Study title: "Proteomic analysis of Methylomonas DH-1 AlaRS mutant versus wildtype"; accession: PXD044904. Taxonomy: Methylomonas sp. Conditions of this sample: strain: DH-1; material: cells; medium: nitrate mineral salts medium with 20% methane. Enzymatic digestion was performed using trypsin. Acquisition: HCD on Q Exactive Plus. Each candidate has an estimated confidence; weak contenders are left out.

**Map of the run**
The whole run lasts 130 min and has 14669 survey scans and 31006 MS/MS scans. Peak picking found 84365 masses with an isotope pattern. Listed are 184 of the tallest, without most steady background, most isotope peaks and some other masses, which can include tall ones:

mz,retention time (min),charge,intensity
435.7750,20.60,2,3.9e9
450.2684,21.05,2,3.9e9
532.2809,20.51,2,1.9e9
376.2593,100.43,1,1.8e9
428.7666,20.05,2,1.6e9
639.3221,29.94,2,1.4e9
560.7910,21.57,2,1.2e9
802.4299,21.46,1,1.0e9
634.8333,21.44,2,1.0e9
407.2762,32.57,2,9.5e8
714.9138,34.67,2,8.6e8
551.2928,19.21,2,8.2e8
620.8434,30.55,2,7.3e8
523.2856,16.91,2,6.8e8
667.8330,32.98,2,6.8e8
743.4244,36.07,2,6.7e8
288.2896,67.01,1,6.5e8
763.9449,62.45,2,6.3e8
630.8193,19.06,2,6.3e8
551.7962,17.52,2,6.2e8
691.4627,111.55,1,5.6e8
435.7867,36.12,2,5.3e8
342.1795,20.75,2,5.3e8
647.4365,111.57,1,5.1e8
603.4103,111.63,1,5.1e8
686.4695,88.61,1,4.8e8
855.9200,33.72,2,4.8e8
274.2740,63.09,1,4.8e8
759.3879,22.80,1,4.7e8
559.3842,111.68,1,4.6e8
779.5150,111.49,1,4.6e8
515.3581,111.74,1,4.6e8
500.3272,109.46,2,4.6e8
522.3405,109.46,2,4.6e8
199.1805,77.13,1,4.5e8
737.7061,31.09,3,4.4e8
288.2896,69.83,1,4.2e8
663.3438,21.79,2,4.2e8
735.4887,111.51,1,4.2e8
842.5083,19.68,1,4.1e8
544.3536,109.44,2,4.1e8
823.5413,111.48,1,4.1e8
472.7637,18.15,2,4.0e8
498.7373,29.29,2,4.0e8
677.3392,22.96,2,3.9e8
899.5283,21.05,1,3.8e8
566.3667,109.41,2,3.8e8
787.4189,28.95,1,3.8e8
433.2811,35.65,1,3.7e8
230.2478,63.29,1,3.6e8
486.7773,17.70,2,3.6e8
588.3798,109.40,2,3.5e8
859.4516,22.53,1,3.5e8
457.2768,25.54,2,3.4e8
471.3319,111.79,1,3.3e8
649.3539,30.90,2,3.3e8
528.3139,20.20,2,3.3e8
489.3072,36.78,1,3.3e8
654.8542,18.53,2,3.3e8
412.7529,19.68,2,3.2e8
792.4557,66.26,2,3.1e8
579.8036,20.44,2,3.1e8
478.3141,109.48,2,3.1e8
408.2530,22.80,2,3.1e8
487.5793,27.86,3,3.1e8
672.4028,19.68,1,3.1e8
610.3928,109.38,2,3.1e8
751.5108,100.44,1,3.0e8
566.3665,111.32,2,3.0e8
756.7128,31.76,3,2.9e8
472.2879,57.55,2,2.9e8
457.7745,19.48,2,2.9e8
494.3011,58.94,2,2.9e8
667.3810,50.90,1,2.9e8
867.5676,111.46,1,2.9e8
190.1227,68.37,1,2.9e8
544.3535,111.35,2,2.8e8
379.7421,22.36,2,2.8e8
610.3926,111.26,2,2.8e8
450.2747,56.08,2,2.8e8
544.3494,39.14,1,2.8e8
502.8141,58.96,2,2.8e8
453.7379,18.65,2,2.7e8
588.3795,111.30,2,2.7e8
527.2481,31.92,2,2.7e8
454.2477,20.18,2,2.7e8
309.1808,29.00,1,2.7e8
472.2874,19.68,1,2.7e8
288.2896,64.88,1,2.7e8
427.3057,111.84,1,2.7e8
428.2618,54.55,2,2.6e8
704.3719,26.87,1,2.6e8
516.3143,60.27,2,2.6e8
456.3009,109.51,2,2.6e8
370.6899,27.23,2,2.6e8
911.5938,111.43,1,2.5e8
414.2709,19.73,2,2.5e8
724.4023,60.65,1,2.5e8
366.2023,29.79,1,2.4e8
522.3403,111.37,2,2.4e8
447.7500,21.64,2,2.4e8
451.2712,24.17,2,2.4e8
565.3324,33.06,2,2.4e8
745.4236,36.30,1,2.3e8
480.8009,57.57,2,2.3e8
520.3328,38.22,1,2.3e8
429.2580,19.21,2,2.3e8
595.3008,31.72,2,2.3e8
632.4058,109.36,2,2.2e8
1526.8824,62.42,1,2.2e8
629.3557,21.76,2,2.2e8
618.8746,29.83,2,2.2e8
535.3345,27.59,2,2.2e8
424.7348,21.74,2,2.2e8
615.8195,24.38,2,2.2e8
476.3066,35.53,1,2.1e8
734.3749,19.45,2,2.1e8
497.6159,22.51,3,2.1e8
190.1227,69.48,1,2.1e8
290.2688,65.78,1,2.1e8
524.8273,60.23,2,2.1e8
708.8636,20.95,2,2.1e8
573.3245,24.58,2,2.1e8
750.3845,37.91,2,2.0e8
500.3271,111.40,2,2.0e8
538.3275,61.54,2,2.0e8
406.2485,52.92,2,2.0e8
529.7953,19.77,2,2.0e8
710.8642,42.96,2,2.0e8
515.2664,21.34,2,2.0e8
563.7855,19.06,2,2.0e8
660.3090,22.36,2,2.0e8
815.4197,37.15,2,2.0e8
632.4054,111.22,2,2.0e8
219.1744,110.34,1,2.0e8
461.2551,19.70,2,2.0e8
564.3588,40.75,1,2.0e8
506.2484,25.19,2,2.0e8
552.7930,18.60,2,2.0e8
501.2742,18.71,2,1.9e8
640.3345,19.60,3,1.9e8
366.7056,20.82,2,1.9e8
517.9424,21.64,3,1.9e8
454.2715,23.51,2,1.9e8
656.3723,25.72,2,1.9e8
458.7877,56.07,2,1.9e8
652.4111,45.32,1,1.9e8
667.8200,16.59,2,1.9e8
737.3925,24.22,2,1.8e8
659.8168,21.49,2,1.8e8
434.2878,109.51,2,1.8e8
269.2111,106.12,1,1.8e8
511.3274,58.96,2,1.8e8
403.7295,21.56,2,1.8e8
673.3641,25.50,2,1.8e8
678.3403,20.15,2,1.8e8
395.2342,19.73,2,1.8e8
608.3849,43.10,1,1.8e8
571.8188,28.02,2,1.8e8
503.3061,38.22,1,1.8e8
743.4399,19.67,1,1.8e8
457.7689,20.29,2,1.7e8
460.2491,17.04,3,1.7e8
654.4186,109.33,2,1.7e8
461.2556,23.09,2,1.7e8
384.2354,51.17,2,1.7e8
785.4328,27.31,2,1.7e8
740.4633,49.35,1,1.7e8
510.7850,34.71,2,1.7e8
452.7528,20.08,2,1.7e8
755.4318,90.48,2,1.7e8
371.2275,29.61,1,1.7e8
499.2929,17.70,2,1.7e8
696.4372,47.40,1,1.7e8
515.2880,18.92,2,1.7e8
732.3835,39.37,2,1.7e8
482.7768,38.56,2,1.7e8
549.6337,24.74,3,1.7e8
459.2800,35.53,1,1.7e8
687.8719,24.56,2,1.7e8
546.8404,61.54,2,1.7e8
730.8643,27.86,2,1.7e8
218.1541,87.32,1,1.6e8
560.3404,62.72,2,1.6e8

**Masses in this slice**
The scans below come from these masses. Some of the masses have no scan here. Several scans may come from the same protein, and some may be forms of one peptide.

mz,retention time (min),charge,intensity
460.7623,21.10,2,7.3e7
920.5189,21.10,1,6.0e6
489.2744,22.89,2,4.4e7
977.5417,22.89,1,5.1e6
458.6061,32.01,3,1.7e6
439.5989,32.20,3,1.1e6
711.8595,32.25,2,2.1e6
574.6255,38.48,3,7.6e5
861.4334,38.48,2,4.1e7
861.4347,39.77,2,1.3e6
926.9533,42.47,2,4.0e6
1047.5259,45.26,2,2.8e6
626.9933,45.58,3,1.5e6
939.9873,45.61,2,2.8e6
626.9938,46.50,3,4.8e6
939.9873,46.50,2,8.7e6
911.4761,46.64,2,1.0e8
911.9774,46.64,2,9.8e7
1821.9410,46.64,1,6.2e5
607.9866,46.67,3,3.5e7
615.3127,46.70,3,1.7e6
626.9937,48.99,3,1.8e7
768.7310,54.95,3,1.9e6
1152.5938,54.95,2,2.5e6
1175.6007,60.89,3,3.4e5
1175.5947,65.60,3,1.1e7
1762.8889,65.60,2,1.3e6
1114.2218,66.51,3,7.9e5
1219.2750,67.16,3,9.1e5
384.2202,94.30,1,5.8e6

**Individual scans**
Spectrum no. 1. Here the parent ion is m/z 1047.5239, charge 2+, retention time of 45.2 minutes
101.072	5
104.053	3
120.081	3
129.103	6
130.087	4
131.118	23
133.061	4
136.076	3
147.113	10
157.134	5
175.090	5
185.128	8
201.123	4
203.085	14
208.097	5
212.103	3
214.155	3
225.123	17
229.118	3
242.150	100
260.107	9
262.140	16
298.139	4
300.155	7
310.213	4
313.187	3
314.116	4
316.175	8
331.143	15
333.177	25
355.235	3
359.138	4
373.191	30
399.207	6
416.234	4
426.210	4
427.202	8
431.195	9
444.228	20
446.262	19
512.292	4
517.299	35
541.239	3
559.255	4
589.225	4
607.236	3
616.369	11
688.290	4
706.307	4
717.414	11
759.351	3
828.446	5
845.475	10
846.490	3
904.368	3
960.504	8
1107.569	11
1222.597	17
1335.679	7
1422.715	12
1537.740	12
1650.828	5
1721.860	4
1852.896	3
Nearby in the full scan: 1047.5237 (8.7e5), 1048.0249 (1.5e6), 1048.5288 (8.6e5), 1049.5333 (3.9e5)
Peptide: IQMALDSLDFDQTVALADK
Certainty: 99%
Source protein: 3-hexulose-6-phosphate synthase (A1356_20700, A0A177MZG5, Methylomonas koyamae)
What each peak is: imm. Q (101.072), imm. M (104.053), imm. F (120.081), y1-H2O (129.103), y1-NH3 (130.087), y1 (147.113), int(AL-CO) (157.134), int(MA-CO) (175.090), int(AL) (185.128), int(SL) (201.123), int(MA) (203.085), a2 (214.155), b2-NH3 (225.123), int(LD) (229.118), b2 (242.150), int(QM) (260.107), y2 (262.140), int(ALD) (300.155), int(QMA) (331.143), y3 (333.177), int(VALA) (355.235), b3 (373.191), a4 (416.234), b4-NH3 (427.202), int(MALD) (431.195), b4 (444.228), y4 (446.262), y5 (517.299), y6 (616.369), y7 (717.414), y8-NH3 (828.446), y8 (845.475), y9 (960.504), y10 (1107.569), y11 (1222.597), y12 (1335.679), y13 (1422.715), y14 (1537.740), y15 (1650.828), y16 (1721.860), y17 (1852.896)

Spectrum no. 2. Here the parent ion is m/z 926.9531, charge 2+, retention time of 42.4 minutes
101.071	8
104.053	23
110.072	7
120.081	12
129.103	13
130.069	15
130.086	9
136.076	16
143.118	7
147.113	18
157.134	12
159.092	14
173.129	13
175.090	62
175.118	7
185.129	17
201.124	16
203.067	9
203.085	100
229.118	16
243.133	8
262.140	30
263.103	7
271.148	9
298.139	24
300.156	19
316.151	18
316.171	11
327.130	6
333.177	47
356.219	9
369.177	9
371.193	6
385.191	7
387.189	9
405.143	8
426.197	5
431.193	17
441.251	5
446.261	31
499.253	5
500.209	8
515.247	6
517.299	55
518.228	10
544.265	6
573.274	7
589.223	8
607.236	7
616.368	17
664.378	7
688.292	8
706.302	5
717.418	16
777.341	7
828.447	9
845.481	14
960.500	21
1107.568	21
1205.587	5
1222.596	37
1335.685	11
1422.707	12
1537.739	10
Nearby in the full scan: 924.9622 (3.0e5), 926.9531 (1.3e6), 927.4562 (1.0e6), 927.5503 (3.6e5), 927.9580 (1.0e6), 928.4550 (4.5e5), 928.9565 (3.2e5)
Relative to scan 1, the neutral mass is about 241.14 Da lighter. Shared peaks include scan 1's y7, y8, y9, y10, y11, y12, y13 and y14. Shifted by that mass: that scan's b4 to 203.085 (b2 here).
Peptide: MALDSLDFDQTVALADK
Certainty: 99%
Source protein: 3-hexulose-6-phosphate synthase (A1356_20700, A0A177MZG5, Methylomonas koyamae)
What each peak is: imm. Q (101.071), imm. M (104.053), imm. F (120.081), y1-H2O (129.103), y1-NH3 (130.086), y1 (147.113), int(AL-CO) (157.134), int(SL-CO) (173.129), a2 (175.090), int(AL) (185.129), int(SL) (201.124), int(DS) (203.067), b2 (203.085), int(LD) (229.118), y2 (262.140), int(DF) (263.103), int(ALD) (300.156), y3-NH3 (316.151), b3 (316.171), y3 (333.177), int(ALAD) (371.193), int(ALDS) (387.189), b4 (431.193), y4 (446.261), y5 (517.299), b5 (518.228), y6 (616.368), y7 (717.418), y8-NH3 (828.447), y8 (845.481), y9 (960.500), y10 (1107.568), y11 (1222.596), y12 (1335.685), y13 (1422.707), y14 (1537.739)

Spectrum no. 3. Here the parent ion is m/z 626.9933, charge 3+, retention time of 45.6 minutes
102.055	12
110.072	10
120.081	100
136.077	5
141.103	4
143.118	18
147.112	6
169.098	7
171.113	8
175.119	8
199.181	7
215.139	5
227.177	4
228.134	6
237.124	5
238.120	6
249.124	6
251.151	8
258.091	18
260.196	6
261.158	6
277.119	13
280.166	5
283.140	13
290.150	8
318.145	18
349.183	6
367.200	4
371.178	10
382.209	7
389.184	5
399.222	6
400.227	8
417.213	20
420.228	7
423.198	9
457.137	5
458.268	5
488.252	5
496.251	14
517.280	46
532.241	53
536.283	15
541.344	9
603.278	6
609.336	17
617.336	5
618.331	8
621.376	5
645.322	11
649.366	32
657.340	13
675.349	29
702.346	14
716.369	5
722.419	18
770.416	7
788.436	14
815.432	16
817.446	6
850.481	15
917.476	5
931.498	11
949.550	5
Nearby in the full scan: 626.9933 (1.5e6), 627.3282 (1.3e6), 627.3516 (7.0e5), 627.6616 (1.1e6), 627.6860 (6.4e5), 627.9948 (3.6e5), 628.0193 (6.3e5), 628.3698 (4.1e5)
Peptide: [+57.0215]-VAPYVDIFEIGTPC[+57.0215]IK
Certainty: 70%
Source protein: 3-hexulose-6-phosphate synthase (A1356_20700, A0A177MZG5, Methylomonas koyamae), if the peptide is right
What each peak is: imm. E (102.055), imm. F (120.081), imm. Y (136.077), y1 (147.112), b2 (228.134), y2 (260.196), int(PC[+57.0215]I) (371.178), y3 (420.228), b4 (488.252), y4 (517.280), y5 (618.331), y6-H2O (657.340), y6 (675.349), b6 (702.346), y7-H2O (770.416), y7 (788.436), b7 (815.432), y8 (917.476)

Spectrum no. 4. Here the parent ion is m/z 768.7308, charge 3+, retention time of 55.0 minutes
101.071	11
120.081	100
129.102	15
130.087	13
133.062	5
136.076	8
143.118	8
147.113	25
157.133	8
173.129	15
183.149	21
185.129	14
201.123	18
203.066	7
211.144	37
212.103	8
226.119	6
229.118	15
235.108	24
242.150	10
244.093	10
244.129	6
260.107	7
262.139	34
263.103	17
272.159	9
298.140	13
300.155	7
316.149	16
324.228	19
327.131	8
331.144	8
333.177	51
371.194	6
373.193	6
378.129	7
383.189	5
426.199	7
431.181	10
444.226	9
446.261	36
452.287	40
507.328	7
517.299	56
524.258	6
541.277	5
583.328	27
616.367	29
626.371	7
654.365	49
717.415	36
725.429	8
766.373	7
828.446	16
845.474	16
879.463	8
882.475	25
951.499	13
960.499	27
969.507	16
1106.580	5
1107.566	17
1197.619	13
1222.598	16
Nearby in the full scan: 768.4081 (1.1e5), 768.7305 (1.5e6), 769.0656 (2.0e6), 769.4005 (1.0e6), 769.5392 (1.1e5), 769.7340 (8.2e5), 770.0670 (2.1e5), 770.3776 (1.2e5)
Against scan 1, the neutral mass is about 210.14 Da heavier. Shared peaks include that scan's y4, y5, y6, y7, y8, y9, y10 and y11. Moved by the same mass: scan 1's b2 to 452.287 (b4 here), b3 to 583.328 (b5 here), b4 to 654.365 (b6 here).
Peptide: PLIQMALDSLDFDQTVALADK
Certainty: 99%
Source protein: 3-hexulose-6-phosphate synthase (A1356_20700, A0A177MZG5, Methylomonas koyamae)
What each peak is: imm. Q (101.071), imm. F (120.081), y1-H2O (129.102), y1-NH3 (130.087), y1 (147.113), int(AL-CO) (157.133), int(SL-CO) (173.129), a2 (183.149), int(AL) (185.129), int(SL) (201.123), int(DS) (203.066), b2 (211.144), int(LD) (229.118), int(DF-CO) (235.108), int(IQ) (242.150), int(DQ) (244.093), y2-H2O (244.129), int(QM) (260.107), y2 (262.139), int(DF) (263.103), int(TVA) (272.159), int(ALD) (300.155), y3-NH3 (316.149), b3 (324.228), int(QMA) (331.144), y3 (333.177), int(ALAD) (371.194), int(IQM) (373.193), int(DFD) (378.129), int(DSLD) (431.181), int(IQMA) (444.226), y4 (446.261), b4 (452.287), y5 (517.299), b5 (583.328), y6 (616.367), a6 (626.371), b6 (654.365), y7 (717.415), y8-NH3 (828.446), y8 (845.474), b8 (882.475), b9-H2O (951.499), y9 (960.499), b9 (969.507), y10 (1107.566), b11 (1197.619), y11 (1222.598)

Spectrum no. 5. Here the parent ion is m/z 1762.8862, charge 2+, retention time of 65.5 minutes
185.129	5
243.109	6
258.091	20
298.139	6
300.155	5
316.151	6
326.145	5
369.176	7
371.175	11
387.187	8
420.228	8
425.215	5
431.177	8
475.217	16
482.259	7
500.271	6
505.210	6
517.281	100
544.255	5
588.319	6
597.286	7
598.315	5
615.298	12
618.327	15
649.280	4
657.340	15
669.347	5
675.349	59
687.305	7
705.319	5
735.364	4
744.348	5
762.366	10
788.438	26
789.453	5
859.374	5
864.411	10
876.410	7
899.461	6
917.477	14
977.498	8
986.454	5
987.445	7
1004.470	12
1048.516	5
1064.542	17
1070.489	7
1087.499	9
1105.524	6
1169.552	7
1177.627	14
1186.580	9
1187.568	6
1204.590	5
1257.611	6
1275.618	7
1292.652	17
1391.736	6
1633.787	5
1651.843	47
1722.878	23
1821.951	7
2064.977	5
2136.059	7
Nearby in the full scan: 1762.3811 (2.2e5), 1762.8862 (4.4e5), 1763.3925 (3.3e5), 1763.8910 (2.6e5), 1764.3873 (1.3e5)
Peptide: ALDSLDFDQTVALADKVAPYVDIFEIGTPC[+57.0215]IK
Certainty: 90%
Source protein: 3-hexulose-6-phosphate synthase (A1356_20700, A0A177MZG5, Methylomonas koyamae)
What each peak is: b2 (185.129), int(PC[+57.0215]) (258.091), int(LDS-H2O) (298.139), b3 (300.155), int(LDS) (316.151), b4-H2O (369.176), int(PC[+57.0215]I) (371.175), b4 (387.187), y3 (420.228), int(DSLD) (431.177), int(PYVD) (475.217), b5-H2O (482.259), b5 (500.271), y4 (517.281), b6-H2O (597.286), b6 (615.298), y5 (618.327), y6-H2O (657.340), y6 (675.349), b7 (762.366), y7 (788.438), y8-H2O (899.461), y8 (917.477), b19-NH3^2+ (977.498), b9-H2O (987.445), y9 (1064.542), y10 (1177.627), b11-H2O (1187.568), y11-NH3 (1275.618), y11 (1292.652), y12 (1391.736), y14 (1651.843), y15 (1722.878), y16 (1821.951)

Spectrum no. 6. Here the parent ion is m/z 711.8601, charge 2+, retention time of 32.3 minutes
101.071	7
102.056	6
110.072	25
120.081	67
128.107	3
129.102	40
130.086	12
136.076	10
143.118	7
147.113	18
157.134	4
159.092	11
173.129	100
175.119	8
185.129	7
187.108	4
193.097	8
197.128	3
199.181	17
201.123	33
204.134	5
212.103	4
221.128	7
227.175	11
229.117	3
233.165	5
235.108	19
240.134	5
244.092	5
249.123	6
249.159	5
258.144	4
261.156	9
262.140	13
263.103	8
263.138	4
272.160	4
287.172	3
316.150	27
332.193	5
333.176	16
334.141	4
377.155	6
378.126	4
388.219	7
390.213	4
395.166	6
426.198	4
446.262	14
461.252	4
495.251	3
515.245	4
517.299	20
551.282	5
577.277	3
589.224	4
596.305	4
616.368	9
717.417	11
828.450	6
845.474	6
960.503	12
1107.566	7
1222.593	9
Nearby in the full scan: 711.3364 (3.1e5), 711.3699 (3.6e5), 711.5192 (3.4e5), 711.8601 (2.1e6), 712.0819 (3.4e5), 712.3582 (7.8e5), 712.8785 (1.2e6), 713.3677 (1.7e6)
Against scan 2, this peptide measures about 430.19 Da lighter. The peaks in common include scan 2's y4, y5, y6, y7, y8, y9, y10 and y11.
Peptide: SLDFDQTVALADK
Certainty: 99%
Source protein: 3-hexulose-6-phosphate synthase (A1356_20700, A0A177MZG5, Methylomonas koyamae)
What each peak is: imm. Q (101.071), imm. F (120.081), y1-H2O (129.102), y1-NH3 (130.086), y1 (147.113), int(AL-CO) (157.134), a2 (173.129), int(AL) (185.129), b2 (201.123), int(LD) (229.117), int(DF-CO) (235.108), int(DQ) (244.092), y2 (262.140), int(DF) (263.103), int(TVA) (272.160), b3 (316.150), y3 (333.176), y4 (446.262), y5 (517.299), y6 (616.368), y7 (717.417), y8-NH3 (828.450), y8 (845.474), y9 (960.503), y10 (1107.566), y11 (1222.593)

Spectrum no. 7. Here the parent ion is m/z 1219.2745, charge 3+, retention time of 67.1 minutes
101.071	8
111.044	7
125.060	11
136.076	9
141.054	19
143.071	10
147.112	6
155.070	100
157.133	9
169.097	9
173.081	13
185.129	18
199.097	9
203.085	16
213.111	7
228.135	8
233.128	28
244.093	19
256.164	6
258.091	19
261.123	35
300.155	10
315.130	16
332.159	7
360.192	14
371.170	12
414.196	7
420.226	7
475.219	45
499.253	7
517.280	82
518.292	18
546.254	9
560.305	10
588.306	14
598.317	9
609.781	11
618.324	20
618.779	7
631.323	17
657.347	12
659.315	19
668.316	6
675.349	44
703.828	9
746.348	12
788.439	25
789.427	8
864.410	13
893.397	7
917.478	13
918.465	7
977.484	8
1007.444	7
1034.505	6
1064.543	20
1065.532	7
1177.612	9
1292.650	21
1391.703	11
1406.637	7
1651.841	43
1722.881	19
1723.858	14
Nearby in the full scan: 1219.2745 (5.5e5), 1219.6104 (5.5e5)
Compared with scan 5, this peptide measures about 131.04 Da heavier. The peaks in common include that scan's y6, y7, y8, y9, y10, y11, y14 and y15. Moved by the same mass: scan 5's b5 to 631.323 (b6 here), b6 to 746.348 (b7 here), b7 to 893.397 (b8 here).
Peptide: MALDSLDFDQTVALADKVAPYVDIFEIGTPC[+57.0215]IK
Certainty: 99%
Source protein: 3-hexulose-6-phosphate synthase (A1356_20700, A0A177MZG5, Methylomonas koyamae)
What each peak is: imm. Q (101.071), imm. Y (136.076), y1 (147.112), b2 (203.085), int(ALA) (256.164), int(ALD) (300.155), int(APY) (332.159), int(PYV) (360.192), y3 (420.226), int(PYVD) (475.219), y4 (517.280), int(PYVDI) (588.306), y5 (618.324), b6 (631.323), y6-H2O (657.347), y6 (675.349), b7 (746.348), y7 (788.439), b8 (893.397), y8 (917.478), y9 (1064.543), y10 (1177.612), y11 (1292.650), y12 (1391.703), y14 (1651.841), y15 (1722.881)

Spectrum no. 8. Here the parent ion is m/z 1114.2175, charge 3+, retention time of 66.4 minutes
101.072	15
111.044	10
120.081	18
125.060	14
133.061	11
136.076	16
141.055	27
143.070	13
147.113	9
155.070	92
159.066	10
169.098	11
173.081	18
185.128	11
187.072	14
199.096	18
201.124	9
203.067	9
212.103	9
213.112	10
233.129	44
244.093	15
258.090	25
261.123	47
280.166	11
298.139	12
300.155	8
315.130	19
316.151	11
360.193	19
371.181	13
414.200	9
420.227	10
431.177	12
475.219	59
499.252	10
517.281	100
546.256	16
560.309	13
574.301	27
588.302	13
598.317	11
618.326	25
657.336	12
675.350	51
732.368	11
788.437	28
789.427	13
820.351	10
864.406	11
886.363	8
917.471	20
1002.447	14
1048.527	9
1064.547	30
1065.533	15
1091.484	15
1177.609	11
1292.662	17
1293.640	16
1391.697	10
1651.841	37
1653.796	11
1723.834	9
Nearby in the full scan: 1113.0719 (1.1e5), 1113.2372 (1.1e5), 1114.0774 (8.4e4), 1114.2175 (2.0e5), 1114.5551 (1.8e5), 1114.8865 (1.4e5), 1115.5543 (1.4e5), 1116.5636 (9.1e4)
Relative to scan 5, the neutral mass is about 184.13 Da lighter. Shared peaks include that scan's y4, y5, y6, y7, y8, y9, y11 and y14. Moved by the same mass: that scan's b4 to 203.067 (b2 here), b5 to 316.151 (b3 here), b6 to 431.177 (b4 here).
Peptide: DSLDFDQTVALADKVAPYVDIFEIGTPC[+57.0215]IK
Certainty: 90%
Source protein: 3-hexulose-6-phosphate synthase (A1356_20700, A0A177MZG5, Methylomonas koyamae)
What each peak is: imm. Q (101.072), imm. F (120.081), imm. Y (136.076), y1 (147.113), b2 (203.067), b3-H2O (298.139), int(LAD) (300.155), b3 (316.151), int(PYV) (360.193), y3 (420.227), b4 (431.177), int(PYVD) (475.219), y4 (517.281), int(PYVDI) (588.302), y5 (618.326), y6-H2O (657.336), y6 (675.350), y7 (788.437), y8 (917.471), y9 (1064.547), y11 (1292.662), y14 (1651.841)

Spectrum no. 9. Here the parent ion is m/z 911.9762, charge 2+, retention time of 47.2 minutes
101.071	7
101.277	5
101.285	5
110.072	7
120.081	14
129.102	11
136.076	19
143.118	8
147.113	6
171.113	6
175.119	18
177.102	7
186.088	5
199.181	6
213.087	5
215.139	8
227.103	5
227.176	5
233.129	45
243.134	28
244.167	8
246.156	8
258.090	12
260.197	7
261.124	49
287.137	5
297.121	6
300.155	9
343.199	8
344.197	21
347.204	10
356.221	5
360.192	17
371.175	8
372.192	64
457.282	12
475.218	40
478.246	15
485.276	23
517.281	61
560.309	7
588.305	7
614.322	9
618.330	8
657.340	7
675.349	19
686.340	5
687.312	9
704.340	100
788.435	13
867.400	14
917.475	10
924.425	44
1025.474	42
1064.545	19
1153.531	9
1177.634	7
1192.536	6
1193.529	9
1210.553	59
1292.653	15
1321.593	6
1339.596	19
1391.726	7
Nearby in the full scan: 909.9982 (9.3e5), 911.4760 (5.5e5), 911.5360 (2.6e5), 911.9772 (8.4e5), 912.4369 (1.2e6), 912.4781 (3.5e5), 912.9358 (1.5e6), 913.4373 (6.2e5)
Peptide: VAPYVDIFEIGTPC[+57.0215]IK with an M+1 precursor
Certainty: 99%
Source protein: 3-hexulose-6-phosphate synthase (A1356_20700, A0A177MZG5, Methylomonas koyamae)
What each peak is: imm. F (120.081), y1-H2O (129.102), imm. Y (136.076), a2 (143.118), y1 (147.113), b2 (171.113), y2 (260.197), int(EIG) (300.155), int(PYV) (360.192), int(PC[+57.0215]I) (371.175), int(PYVD) (475.218), y4 (517.281), int(PYVDI) (588.305), y5 (618.330), y6-H2O (657.340), y6 (675.349), y7 (788.435), y8 (917.475), y9 (1064.545), y10 (1177.634), y11 (1292.653), y12 (1391.726)

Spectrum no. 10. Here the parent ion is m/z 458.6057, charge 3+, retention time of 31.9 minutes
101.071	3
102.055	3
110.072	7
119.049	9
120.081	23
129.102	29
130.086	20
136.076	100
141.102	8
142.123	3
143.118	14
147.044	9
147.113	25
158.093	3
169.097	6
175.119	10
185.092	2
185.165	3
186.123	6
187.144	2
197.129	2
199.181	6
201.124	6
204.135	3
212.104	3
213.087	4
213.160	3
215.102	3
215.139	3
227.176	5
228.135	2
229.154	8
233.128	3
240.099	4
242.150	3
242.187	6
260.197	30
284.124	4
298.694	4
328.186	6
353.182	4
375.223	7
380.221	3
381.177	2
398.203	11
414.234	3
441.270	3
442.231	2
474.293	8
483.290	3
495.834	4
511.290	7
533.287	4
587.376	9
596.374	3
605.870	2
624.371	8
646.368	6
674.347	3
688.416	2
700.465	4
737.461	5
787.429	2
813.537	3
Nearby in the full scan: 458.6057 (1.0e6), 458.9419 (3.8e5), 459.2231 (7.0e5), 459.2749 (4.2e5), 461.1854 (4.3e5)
Peptide: [+57.0215]-YPDKLLLVDLK
Certainty: 50%
Alternative assignments: YPD[+57.0215]KLLLVDLK (15%); YPDK[+57.0215]LLLVDLK (10%)
Too few site-determining ions to place the modification firmly.
Source protein: 3-hexulose-6-phosphate synthase (A1356_20700, A0A177MZG5, Methylomonas koyamae), if the peptide is right
What each peak is (best match): y1-H2O (129.102), y1-NH3 (130.086), imm. Y (136.076), y1 (147.113), int(PD-CO) (185.092), int(LV-CO) (185.165), int(LL-CO) (199.181), int(PD) (213.087), int(LV) (213.160), int(VD) (215.102), int(LL) (227.176), y2-H2O (242.187), y2 (260.197), int(LVD) (328.186), y3 (375.223), int(LLVD) (441.270), y4 (474.293), y5 (587.376), b5 (674.347), y6 (700.465), b6 (787.429), y7 (813.537)

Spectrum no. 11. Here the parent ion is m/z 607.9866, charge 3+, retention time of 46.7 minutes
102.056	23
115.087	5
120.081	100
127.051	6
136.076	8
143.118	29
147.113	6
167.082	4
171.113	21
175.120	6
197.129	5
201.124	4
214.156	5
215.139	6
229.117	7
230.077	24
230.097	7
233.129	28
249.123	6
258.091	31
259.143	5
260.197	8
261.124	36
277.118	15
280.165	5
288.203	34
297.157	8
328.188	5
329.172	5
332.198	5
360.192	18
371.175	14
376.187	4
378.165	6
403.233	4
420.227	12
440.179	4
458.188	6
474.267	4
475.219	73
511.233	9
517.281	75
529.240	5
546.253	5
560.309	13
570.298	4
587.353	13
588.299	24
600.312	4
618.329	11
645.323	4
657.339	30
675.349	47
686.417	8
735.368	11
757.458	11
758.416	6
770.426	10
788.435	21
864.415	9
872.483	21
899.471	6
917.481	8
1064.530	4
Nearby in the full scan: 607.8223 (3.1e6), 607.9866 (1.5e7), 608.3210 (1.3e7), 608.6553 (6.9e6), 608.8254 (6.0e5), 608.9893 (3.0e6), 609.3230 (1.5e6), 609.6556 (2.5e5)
Compared with scan 8, the neutral mass is about 1518.69 Da lighter. Recurring here: that scan's y1, y3, y4, y5, y6, y7 and y8.
Peptide: VAPYVDIFEIGTPC[+57.0215]IK
Certainty: 99%
Source protein: 3-hexulose-6-phosphate synthase (A1356_20700, A0A177MZG5, Methylomonas koyamae)
What each peak is: imm. E (102.056), imm. F (120.081), imm. Y (136.076), a2 (143.118), y1 (147.113), b2 (171.113), int(DI-CO) (201.124), int(DI) (229.117), int(PC[+57.0215]-CO) (230.097), int(PY-CO) (233.129), int(FE-CO) (249.123), int(PC[+57.0215]) (258.091), y4^2+ (259.143), y2 (260.197), int(PY) (261.124), int(FE) (277.118), int(VDI) (328.188), y6-H2O^2+ (329.172), int(PYV) (360.192), int(PC[+57.0215]I) (371.175), int(DIF) (376.187), int(YVD) (378.165), y3 (420.227), int(PYVD) (475.219), y4 (517.281), int(PYVDI) (588.299), y5-H2O (600.312), y5 (618.329), b6 (645.323), y6-H2O (657.339), y6 (675.349), int(PYVDIF) (735.368), b7 (758.416), y7-H2O (770.426), y7 (788.435), y8-H2O (899.471), y8 (917.481)

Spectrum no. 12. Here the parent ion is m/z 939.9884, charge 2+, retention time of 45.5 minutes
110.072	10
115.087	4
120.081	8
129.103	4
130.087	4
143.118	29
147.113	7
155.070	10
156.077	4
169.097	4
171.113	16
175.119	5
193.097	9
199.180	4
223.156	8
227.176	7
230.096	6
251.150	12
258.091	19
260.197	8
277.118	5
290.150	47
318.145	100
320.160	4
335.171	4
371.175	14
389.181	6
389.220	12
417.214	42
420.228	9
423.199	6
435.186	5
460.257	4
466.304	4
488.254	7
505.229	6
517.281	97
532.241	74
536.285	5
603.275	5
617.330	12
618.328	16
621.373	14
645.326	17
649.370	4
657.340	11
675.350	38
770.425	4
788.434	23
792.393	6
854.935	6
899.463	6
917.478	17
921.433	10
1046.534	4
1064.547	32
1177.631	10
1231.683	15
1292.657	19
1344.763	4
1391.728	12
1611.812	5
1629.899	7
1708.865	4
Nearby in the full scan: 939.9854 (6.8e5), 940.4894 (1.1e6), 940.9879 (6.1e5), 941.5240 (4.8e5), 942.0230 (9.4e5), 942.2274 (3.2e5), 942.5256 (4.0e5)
Peptide: unidentified

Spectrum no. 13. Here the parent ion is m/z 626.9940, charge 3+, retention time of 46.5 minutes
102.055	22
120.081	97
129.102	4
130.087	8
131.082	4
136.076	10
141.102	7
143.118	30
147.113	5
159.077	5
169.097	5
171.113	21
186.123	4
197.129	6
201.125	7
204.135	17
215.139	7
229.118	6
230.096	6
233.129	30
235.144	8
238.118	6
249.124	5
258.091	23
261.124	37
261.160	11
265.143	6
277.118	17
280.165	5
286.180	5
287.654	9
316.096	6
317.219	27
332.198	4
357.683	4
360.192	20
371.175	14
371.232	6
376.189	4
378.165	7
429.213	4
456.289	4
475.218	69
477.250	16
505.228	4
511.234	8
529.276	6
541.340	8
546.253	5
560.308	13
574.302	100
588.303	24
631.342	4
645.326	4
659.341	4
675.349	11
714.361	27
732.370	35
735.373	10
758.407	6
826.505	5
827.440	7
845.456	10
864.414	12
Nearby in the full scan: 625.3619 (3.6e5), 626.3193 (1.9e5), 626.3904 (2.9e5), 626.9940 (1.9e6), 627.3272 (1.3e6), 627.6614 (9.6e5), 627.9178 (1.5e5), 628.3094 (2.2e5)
Peptide: unidentified

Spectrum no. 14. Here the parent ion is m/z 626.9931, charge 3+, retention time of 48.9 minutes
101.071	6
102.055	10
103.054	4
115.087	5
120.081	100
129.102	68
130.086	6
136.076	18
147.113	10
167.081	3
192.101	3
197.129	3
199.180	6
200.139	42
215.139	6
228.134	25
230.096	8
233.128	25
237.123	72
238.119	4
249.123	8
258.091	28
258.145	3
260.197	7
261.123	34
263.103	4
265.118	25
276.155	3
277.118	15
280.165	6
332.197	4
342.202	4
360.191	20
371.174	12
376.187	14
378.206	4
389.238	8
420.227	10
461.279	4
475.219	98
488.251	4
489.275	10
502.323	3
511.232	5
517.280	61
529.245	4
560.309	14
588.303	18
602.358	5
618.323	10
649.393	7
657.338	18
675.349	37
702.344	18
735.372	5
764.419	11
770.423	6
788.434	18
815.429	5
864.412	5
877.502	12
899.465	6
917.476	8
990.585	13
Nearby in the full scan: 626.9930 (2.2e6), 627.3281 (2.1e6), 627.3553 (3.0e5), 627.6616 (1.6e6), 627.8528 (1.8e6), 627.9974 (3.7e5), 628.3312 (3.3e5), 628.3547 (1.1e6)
Compared with scan 11, this peptide measures about 57.02 Da heavier. The peaks in common include that scan's y1, y2, y3, y4, y5, y6, y7 and y8. Moved by the same mass: scan 11's b2 to 228.134, b6 to 702.344, b7 to 815.429.
Peptide: [+57.0215]-VAPYVDIFEIGTPC[+57.0215]IK
Certainty: 70%
Source protein: 3-hexulose-6-phosphate synthase (A1356_20700, A0A177MZG5, Methylomonas koyamae), if the peptide is right
What each peak is: imm. E (102.055), imm. F (120.081), a1 (129.102), y1-NH3 (130.086), imm. Y (136.076), y1 (147.113), a2 (200.139), b2 (228.134), int(PC[+57.0215]-CO) (230.096), int(PY-CO) (233.128), int(FE-CO) (249.123), int(PC[+57.0215]) (258.091), y2 (260.197), int(PY) (261.123), int(FE) (277.118), int(PYV) (360.191), int(PC[+57.0215]I) (371.174), int(DIF) (376.187), y3 (420.227), int(PYVD) (475.219), b4 (488.251), y4 (517.280), int(PYVDI) (588.303), y5 (618.323), y6-H2O (657.338), y6 (675.349), b6 (702.344), int(PYVDIF) (735.372), y7-H2O (770.423), y7 (788.434), b7 (815.429), y8-H2O (899.465), y8 (917.476)

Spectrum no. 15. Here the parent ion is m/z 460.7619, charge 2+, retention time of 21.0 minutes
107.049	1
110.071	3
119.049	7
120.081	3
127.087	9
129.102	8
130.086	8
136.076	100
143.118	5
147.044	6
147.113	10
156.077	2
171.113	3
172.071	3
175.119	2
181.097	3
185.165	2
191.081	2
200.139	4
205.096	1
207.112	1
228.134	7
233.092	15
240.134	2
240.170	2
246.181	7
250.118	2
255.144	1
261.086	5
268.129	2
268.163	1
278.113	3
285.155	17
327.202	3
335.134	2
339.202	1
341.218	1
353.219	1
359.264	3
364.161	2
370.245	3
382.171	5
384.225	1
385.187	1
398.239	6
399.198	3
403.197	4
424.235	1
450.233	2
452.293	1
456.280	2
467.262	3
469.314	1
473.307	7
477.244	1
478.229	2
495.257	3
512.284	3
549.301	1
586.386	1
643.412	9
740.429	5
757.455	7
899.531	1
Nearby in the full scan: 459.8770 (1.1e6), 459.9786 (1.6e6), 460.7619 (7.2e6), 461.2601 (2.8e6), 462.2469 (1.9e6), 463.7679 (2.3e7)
Peptide: YNGINLVK
Certainty: 99%
Source protein: 3-hexulose-6-phosphate synthase (A1356_20700, A0A177MZG5, Methylomonas koyamae)
What each peak is: y1-H2O (129.102), y1-NH3 (130.086), imm. Y (136.076), int(GI-CO) (143.118), y1 (147.113), int(GI) (171.113), int(NG) (172.071), int(IN-CO) (200.139), int(IN) (228.134), y2 (246.181), a2 (250.118), b2-NH3 (261.086), b2 (278.113), int(NGI) (285.155), int(NLV) (327.202), b3 (335.134), int(INL) (341.218), y3 (359.264), int(GINL) (398.239), int(NGIN) (399.198), y4-NH3 (456.280), y4 (473.307), y5 (586.386), y6 (643.412), y7-NH3 (740.429), y7 (757.455)

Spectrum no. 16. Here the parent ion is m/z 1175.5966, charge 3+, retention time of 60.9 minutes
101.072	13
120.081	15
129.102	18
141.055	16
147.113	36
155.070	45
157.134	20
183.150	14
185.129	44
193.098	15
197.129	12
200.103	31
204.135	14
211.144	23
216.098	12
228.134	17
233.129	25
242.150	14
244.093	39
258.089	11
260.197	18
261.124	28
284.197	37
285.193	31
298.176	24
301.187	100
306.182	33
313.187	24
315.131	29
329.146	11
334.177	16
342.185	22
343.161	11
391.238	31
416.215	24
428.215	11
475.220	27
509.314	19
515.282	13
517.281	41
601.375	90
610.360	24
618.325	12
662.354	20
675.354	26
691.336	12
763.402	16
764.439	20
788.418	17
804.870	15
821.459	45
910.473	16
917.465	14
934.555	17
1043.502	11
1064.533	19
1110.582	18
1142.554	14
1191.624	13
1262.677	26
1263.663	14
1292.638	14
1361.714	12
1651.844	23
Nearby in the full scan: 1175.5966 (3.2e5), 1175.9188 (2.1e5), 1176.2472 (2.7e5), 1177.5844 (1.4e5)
Same neutral mass as scan 5, at another charge, but 5 min earlier. The peaks in common include that scan's b2, y4, y5, y6, y8, y9, y11 and y14.
Peptide: ALDSLDFDQTVALADKVAPYVDIFEIGTPC[+57.0215]IK
Certainty: 90%
Source protein: 3-hexulose-6-phosphate synthase (A1356_20700, A0A177MZG5, Methylomonas koyamae)
What each peak is: imm. Q (101.072), imm. F (120.081), y1-H2O (129.102), y1 (147.113), a2 (157.134), b2 (185.129), y2 (260.197), int(VAL) (284.197), int(PYVD) (475.220), y4 (517.281), y5 (618.325), y6 (675.354), y7 (788.418), y8 (917.465), y9 (1064.533), y11 (1292.638), y14 (1651.844)

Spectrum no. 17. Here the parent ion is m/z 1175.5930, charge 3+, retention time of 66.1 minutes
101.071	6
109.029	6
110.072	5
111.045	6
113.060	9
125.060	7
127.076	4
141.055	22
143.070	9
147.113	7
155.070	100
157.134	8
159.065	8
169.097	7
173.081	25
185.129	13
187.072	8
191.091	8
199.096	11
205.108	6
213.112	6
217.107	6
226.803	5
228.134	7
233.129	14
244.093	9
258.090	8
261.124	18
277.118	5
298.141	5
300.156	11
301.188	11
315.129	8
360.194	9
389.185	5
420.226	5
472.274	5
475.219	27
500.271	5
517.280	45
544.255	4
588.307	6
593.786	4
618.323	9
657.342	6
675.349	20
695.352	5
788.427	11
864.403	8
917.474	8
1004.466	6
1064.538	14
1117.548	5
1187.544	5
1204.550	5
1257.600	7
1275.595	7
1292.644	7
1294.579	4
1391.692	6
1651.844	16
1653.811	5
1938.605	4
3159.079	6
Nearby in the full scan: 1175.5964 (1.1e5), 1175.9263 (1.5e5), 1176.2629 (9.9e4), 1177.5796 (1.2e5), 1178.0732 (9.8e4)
Same neutral mass as scan 5, in a different charge state. Shared peaks include that scan's y4, y5, y6, y7, y8, y9, y11 and y14.
Peptide: ALDSLDFDQTVALADKVAPYVDIFEIGTPC[+57.0215]IK
Certainty: 90%
Source protein: 3-hexulose-6-phosphate synthase (A1356_20700, A0A177MZG5, Methylomonas koyamae)
What each peak is: imm. Q (101.071), y1 (147.113), a2 (157.134), b2 (185.129), b3 (300.156), int(PYV) (360.194), y3 (420.226), a5 (472.274), int(PYVD) (475.219), b5 (500.271), y4 (517.280), y5 (618.323), y6-H2O (657.342), y6 (675.349), y7 (788.427), y8 (917.474), y9 (1064.538), b11-H2O (1187.544), y11 (1292.644), y14 (1651.844)

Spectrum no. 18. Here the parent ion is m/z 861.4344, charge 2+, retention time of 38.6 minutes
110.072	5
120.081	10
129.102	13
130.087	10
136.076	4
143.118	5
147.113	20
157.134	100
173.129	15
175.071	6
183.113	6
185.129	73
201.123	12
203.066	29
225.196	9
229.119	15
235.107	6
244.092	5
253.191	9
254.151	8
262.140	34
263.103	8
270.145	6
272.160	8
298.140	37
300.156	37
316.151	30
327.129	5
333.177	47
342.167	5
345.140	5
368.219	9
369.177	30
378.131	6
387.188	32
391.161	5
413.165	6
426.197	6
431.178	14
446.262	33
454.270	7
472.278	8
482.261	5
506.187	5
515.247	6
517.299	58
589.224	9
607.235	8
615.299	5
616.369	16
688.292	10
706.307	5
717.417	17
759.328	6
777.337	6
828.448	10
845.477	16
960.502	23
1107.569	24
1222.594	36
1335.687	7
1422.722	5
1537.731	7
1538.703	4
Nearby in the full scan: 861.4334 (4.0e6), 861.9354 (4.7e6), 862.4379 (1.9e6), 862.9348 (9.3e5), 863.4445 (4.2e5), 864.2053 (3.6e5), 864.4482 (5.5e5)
Relative to scan 2, the neutral mass is about 131.04 Da lighter. Recurring here: scan 2's y7, y8, y9, y10, y11, y12, y13 and y14. Moved by the same mass: that scan's b3 to 185.129 (b2 here), b4 to 300.156 (b3 here), b5 to 387.188 (b4 here).
Peptide: ALDSLDFDQTVALADK
Certainty: 99%
Source protein: 3-hexulose-6-phosphate synthase (A1356_20700, A0A177MZG5, Methylomonas koyamae)
What each peak is: imm. F (120.081), y1-H2O (129.102), y1-NH3 (130.087), y1 (147.113), a2 (157.134), int(SL-CO) (173.129), int(DS-CO) (175.071), int(SL-H2O) (183.113), b2 (185.129), int(SL) (201.123), int(DS) (203.066), int(LD) (229.119), int(DF-CO) (235.107), int(DQ) (244.092), y2 (262.140), int(DF) (263.103), a3 (272.160), b3 (300.156), y3-NH3 (316.151), int(DQT-H2O) (327.129), y3 (333.177), int(DQT) (345.140), b4-H2O (369.177), int(DFD) (378.131), b4 (387.188), int(FDQ) (391.161), int(DSLD) (431.178), y4 (446.262), b5-H2O (482.261), int(DFDQ) (506.187), y5 (517.299), b6 (615.299), y6 (616.369), y7 (717.417), y8-NH3 (828.448), y8 (845.477), y9 (960.502), y10 (1107.569), y11 (1222.594), y12 (1335.687), y13 (1422.722), y14 (1537.731)

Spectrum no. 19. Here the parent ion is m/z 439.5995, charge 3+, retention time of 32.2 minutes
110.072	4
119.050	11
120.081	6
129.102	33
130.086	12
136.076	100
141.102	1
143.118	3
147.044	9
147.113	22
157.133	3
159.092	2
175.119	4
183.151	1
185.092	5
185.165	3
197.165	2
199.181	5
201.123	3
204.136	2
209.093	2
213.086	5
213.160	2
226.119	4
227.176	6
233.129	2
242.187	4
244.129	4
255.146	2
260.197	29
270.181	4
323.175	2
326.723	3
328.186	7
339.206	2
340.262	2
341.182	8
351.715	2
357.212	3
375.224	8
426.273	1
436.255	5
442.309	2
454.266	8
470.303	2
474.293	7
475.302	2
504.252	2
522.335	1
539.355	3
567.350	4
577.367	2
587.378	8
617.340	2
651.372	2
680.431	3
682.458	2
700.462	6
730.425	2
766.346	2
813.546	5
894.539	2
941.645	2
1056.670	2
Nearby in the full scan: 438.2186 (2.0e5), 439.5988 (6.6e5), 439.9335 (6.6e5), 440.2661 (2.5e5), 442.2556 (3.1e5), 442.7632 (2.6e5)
Peptide: YPDKLLLVDLK
Certainty: 99%
Source protein: 3-hexulose-6-phosphate synthase (A1356_20700, A0A177MZG5, Methylomonas koyamae)
What each peak is: y1-H2O (129.102), y1-NH3 (130.086), imm. Y (136.076), y1 (147.113), int(PD-CO) (185.092), int(LV-CO) (185.165), int(LL-CO) (199.181), int(PD) (213.086), int(LV) (213.160), int(LL) (227.176), a2 (233.129), y2-H2O (242.187), int(DK) (244.129), y2 (260.197), int(LVD) (328.186), int(LLL) (340.262), int(PDK) (341.182), y3-H2O (357.212), y3 (375.224), int(PDKL) (454.266), y4 (474.293), b4 (504.252), int(PDKLL) (567.350), y10^2+ (577.367), y5 (587.378), b5 (617.340), int(PDKLLL) (680.431), y6-H2O (682.458), y6 (700.462), b6 (730.425), y7 (813.546), y8 (941.645), y9 (1056.670)

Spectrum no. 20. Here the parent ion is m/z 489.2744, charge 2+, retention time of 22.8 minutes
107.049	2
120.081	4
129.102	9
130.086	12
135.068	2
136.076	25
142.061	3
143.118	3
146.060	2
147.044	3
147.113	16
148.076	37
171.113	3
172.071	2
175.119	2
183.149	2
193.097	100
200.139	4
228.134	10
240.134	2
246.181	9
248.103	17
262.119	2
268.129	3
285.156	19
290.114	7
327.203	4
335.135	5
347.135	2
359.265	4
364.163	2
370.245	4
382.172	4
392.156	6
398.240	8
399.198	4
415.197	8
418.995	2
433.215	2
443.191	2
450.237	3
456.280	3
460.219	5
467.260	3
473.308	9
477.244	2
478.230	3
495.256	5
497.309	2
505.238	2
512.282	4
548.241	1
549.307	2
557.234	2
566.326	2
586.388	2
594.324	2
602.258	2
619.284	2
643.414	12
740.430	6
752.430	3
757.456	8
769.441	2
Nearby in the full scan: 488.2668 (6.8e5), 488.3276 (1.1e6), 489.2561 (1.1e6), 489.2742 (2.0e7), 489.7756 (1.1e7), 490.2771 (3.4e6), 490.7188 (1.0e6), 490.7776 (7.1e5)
Relative to scan 15, the neutral mass is about 57.02 Da heavier. Recurring here: that scan's y1, y2, y3, y4, y5, y6 and y7. Shifted by that mass: that scan's b2 to 335.135, b3 to 392.156.
Peptide: [+57.0215]-YNGINLVK
Certainty: 90%
Source protein: 3-hexulose-6-phosphate synthase (A1356_20700, A0A177MZG5, Methylomonas koyamae)
What each peak is: y1-H2O (129.102), y1-NH3 (130.086), imm. Y (136.076), int(GI-CO) (143.118), y1 (147.113), int(GI) (171.113), int(NG) (172.071), a1 (193.097), int(IN-CO) (200.139), int(IN) (228.134), y2 (246.181), int(NGI) (285.156), int(NLV) (327.203), b2 (335.135), y3 (359.265), a3 (364.163), b3 (392.156), int(GINL) (398.240), int(NGIN) (399.198), y4-NH3 (456.280), y4 (473.308), a4 (477.244), b4 (505.238), y5 (586.388), b5-NH3 (602.258), b5 (619.284), y6 (643.414), y7-NH3 (740.430), y7 (757.456)

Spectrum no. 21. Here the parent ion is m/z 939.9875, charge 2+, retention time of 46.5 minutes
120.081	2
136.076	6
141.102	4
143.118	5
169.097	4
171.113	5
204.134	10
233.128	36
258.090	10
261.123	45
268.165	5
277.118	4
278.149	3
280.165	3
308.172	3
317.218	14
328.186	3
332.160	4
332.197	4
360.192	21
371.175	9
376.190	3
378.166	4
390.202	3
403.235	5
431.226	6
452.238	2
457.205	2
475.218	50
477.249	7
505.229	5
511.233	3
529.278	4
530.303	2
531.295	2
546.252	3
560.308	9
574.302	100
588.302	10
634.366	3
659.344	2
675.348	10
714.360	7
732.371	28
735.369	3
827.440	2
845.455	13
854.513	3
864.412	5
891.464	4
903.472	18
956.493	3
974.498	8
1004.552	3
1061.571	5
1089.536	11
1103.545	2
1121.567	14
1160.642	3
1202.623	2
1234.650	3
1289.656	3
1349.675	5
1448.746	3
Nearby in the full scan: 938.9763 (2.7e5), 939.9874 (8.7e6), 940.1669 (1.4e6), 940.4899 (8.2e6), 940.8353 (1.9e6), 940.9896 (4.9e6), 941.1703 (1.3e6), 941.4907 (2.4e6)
Peptide: unknown

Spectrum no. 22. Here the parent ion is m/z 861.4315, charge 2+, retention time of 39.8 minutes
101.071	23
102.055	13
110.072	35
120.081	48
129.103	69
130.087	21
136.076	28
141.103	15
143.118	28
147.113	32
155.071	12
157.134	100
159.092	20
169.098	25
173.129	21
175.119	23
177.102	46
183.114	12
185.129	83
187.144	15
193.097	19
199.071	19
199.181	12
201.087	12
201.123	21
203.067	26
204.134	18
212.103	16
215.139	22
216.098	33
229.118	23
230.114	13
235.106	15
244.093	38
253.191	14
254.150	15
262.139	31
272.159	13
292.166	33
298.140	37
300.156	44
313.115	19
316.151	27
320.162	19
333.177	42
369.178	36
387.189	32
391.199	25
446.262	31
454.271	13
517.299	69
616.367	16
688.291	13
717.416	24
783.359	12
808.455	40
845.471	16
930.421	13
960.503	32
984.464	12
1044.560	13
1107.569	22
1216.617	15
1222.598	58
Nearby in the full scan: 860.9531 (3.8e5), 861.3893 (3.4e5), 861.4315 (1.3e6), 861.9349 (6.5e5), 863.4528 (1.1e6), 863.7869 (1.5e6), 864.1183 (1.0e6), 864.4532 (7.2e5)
Same precursor as scan 18. Shared peaks include scan 18's y4, y5, y6, y7, y8, y9, y10 and y11.
Peptide: ALDSLDFDQTVALADK
Certainty: 99%
Source protein: 3-hexulose-6-phosphate synthase (A1356_20700, A0A177MZG5, Methylomonas koyamae)
What each peak is: imm. Q (101.071), imm. F (120.081), y1-H2O (129.103), y1-NH3 (130.087), y1 (147.113), a2 (157.134), int(SL-CO) (173.129), int(SL-H2O) (183.114), b2 (185.129), int(SL) (201.123), int(DS) (203.067), int(QT-H2O) (212.103), int(DQ-CO) (216.098), int(LD) (229.118), int(QT) (230.114), int(DQ) (244.093), y2 (262.139), a3 (272.159), b3 (300.156), y3-NH3 (316.151), y3 (333.177), b4-H2O (369.178), b4 (387.189), y4 (446.262), y5 (517.299), y6 (616.367), y7 (717.416), y8 (845.471), y9 (960.503), y10 (1107.569), y11 (1222.598)

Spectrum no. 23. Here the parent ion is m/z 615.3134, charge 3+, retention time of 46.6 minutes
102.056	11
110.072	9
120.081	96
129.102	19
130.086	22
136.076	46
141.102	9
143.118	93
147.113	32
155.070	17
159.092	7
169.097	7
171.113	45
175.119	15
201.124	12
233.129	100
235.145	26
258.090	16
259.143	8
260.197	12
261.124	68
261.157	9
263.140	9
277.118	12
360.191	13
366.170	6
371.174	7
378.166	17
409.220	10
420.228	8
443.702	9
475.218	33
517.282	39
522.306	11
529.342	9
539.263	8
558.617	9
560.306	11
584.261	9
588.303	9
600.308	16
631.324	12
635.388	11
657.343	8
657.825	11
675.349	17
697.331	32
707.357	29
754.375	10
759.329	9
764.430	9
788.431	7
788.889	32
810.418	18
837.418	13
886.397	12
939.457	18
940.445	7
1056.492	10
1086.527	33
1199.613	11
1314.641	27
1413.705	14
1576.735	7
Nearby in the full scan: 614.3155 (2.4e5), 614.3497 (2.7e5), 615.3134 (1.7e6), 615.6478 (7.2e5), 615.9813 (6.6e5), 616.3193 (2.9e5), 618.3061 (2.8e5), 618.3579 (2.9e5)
Compared with scan 11, the neutral mass is about 21.98 Da heavier. Recurring here: scan 11's b2, y1, y2, y3, y4, y4^2+, y6 and y7. Moved by the same mass: that scan's y8 to 939.457.
Peptide: VAPYVDIFEIGTPC[+57.0215]IK with a sodium ion in place of a proton (+21.982 Da) (unlocalised)
Certainty: 90%
Source protein: 3-hexulose-6-phosphate synthase (A1356_20700, A0A177MZG5, Methylomonas koyamae)
What each peak is: imm. F (120.081), y1-H2O (129.102), y1-NH3 (130.086), imm. Y (136.076), int(AP-CO) (141.102), a2 (143.118), y1 (147.113), int(AP) (169.097), b2 (171.113), int(PY-CO) (233.129), int(YV-CO) (235.145), int(PC[+57.0215]) (258.090), y4^2+ (259.143), y2 (260.197), int(PY) (261.124), int(YV) (263.140), int(PYV) (360.191), int(PC[+57.0215]I) (371.174), int(YVD) (378.166), y3 (420.228), int(PYVD) (475.218), y4 (517.282), y14^3+ (558.617), int(PYVDI) (588.303), y10^2+ (600.308), y6-H2O (657.343), y11^2+ (657.825), y6 (675.349), y12^2+ (707.357), y7 (788.431), y13^2+ (788.889), y14^2+ (837.418), y8 (939.457), b9 (1056.492), y9 (1086.527), y10 (1199.613), y11 (1314.641), y12 (1413.705)

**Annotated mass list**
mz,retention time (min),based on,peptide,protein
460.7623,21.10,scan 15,YNGINLVK,3-hexulose-6-phosphate synthase (A0A177MZG5)
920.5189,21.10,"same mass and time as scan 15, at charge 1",YNGINLVK,3-hexulose-6-phosphate synthase (A0A177MZG5)
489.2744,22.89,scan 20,[+57.0215]-YNGINLVK,3-hexulose-6-phosphate synthase (A0A177MZG5)
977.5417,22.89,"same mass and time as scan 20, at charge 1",[+57.0215]-YNGINLVK,3-hexulose-6-phosphate synthase (A0A177MZG5)
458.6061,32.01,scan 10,[+57.0215]-YPDKLLLVDLK (only a guess),"3-hexulose-6-phosphate synthase (A0A177MZG5), if the peptide is right"
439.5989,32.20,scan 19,YPDKLLLVDLK,3-hexulose-6-phosphate synthase (A0A177MZG5)
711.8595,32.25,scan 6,SLDFDQTVALADK,3-hexulose-6-phosphate synthase (A0A177MZG5)
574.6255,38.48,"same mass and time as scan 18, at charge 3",ALDSLDFDQTVALADK,3-hexulose-6-phosphate synthase (A0A177MZG5)
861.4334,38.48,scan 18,ALDSLDFDQTVALADK,3-hexulose-6-phosphate synthase (A0A177MZG5)
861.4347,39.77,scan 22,ALDSLDFDQTVALADK,3-hexulose-6-phosphate synthase (A0A177MZG5)
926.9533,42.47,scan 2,MALDSLDFDQTVALADK,3-hexulose-6-phosphate synthase (A0A177MZG5)
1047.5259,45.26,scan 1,IQMALDSLDFDQTVALADK,3-hexulose-6-phosphate synthase (A0A177MZG5)
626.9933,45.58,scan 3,[+57.0215]-VAPYVDIFEIGTPC[+57.0215]IK (uncertain),"3-hexulose-6-phosphate synthase (A0A177MZG5), if the peptide is right"
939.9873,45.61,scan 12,unknown,-
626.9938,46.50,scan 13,unknown,-
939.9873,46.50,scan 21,unknown,-
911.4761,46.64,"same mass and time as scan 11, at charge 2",VAPYVDIFEIGTPC[+57.0215]IK,3-hexulose-6-phosphate synthase (A0A177MZG5)
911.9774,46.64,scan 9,VAPYVDIFEIGTPC[+57.0215]IK with an M+1 precursor,3-hexulose-6-phosphate synthase (A0A177MZG5)
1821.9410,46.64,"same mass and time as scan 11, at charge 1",VAPYVDIFEIGTPC[+57.0215]IK,3-hexulose-6-phosphate synthase (A0A177MZG5)
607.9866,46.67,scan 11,VAPYVDIFEIGTPC[+57.0215]IK,3-hexulose-6-phosphate synthase (A0A177MZG5)
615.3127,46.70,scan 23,VAPYVDIFEIGTPC[+57.0215]IK + a sodium ion in place of a proton (+21.982 Da) (site open),3-hexulose-6-phosphate synthase (A0A177MZG5)
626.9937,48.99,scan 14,[+57.0215]-VAPYVDIFEIGTPC[+57.0215]IK (uncertain),"3-hexulose-6-phosphate synthase (A0A177MZG5), if the peptide is right"
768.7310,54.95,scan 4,PLIQMALDSLDFDQTVALADK,3-hexulose-6-phosphate synthase (A0A177MZG5)
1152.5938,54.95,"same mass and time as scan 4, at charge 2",PLIQMALDSLDFDQTVALADK,3-hexulose-6-phosphate synthase (A0A177MZG5)
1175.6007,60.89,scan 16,ALDSLDFDQTVALADKVAPYVDIFEIGTPC[+57.0215]IK,3-hexulose-6-phosphate synthase (A0A177MZG5)
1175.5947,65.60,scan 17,ALDSLDFDQTVALADKVAPYVDIFEIGTPC[+57.0215]IK,3-hexulose-6-phosphate synthase (A0A177MZG5)
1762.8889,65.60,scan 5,ALDSLDFDQTVALADKVAPYVDIFEIGTPC[+57.0215]IK,3-hexulose-6-phosphate synthase (A0A177MZG5)
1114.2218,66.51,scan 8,DSLDFDQTVALADKVAPYVDIFEIGTPC[+57.0215]IK,3-hexulose-6-phosphate synthase (A0A177MZG5)
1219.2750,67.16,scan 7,MALDSLDFDQTVALADKVAPYVDIFEIGTPC[+57.0215]IK,3-hexulose-6-phosphate synthase (A0A177MZG5)
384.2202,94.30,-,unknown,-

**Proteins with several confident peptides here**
- Scans 1, 2, 4, 5, 6, 7, 8, 9, 11, 15, 16, 17, 18, 19, 20, 22 and 23: 11 peptides of 3-hexulose-6-phosphate synthase (A1356_20700, A0A177MZG5, Methylomonas koyamae). These scans cover residues 4-48 and 54-64 of its 215 residues. Scans 3, 10 and 14 may belong here too.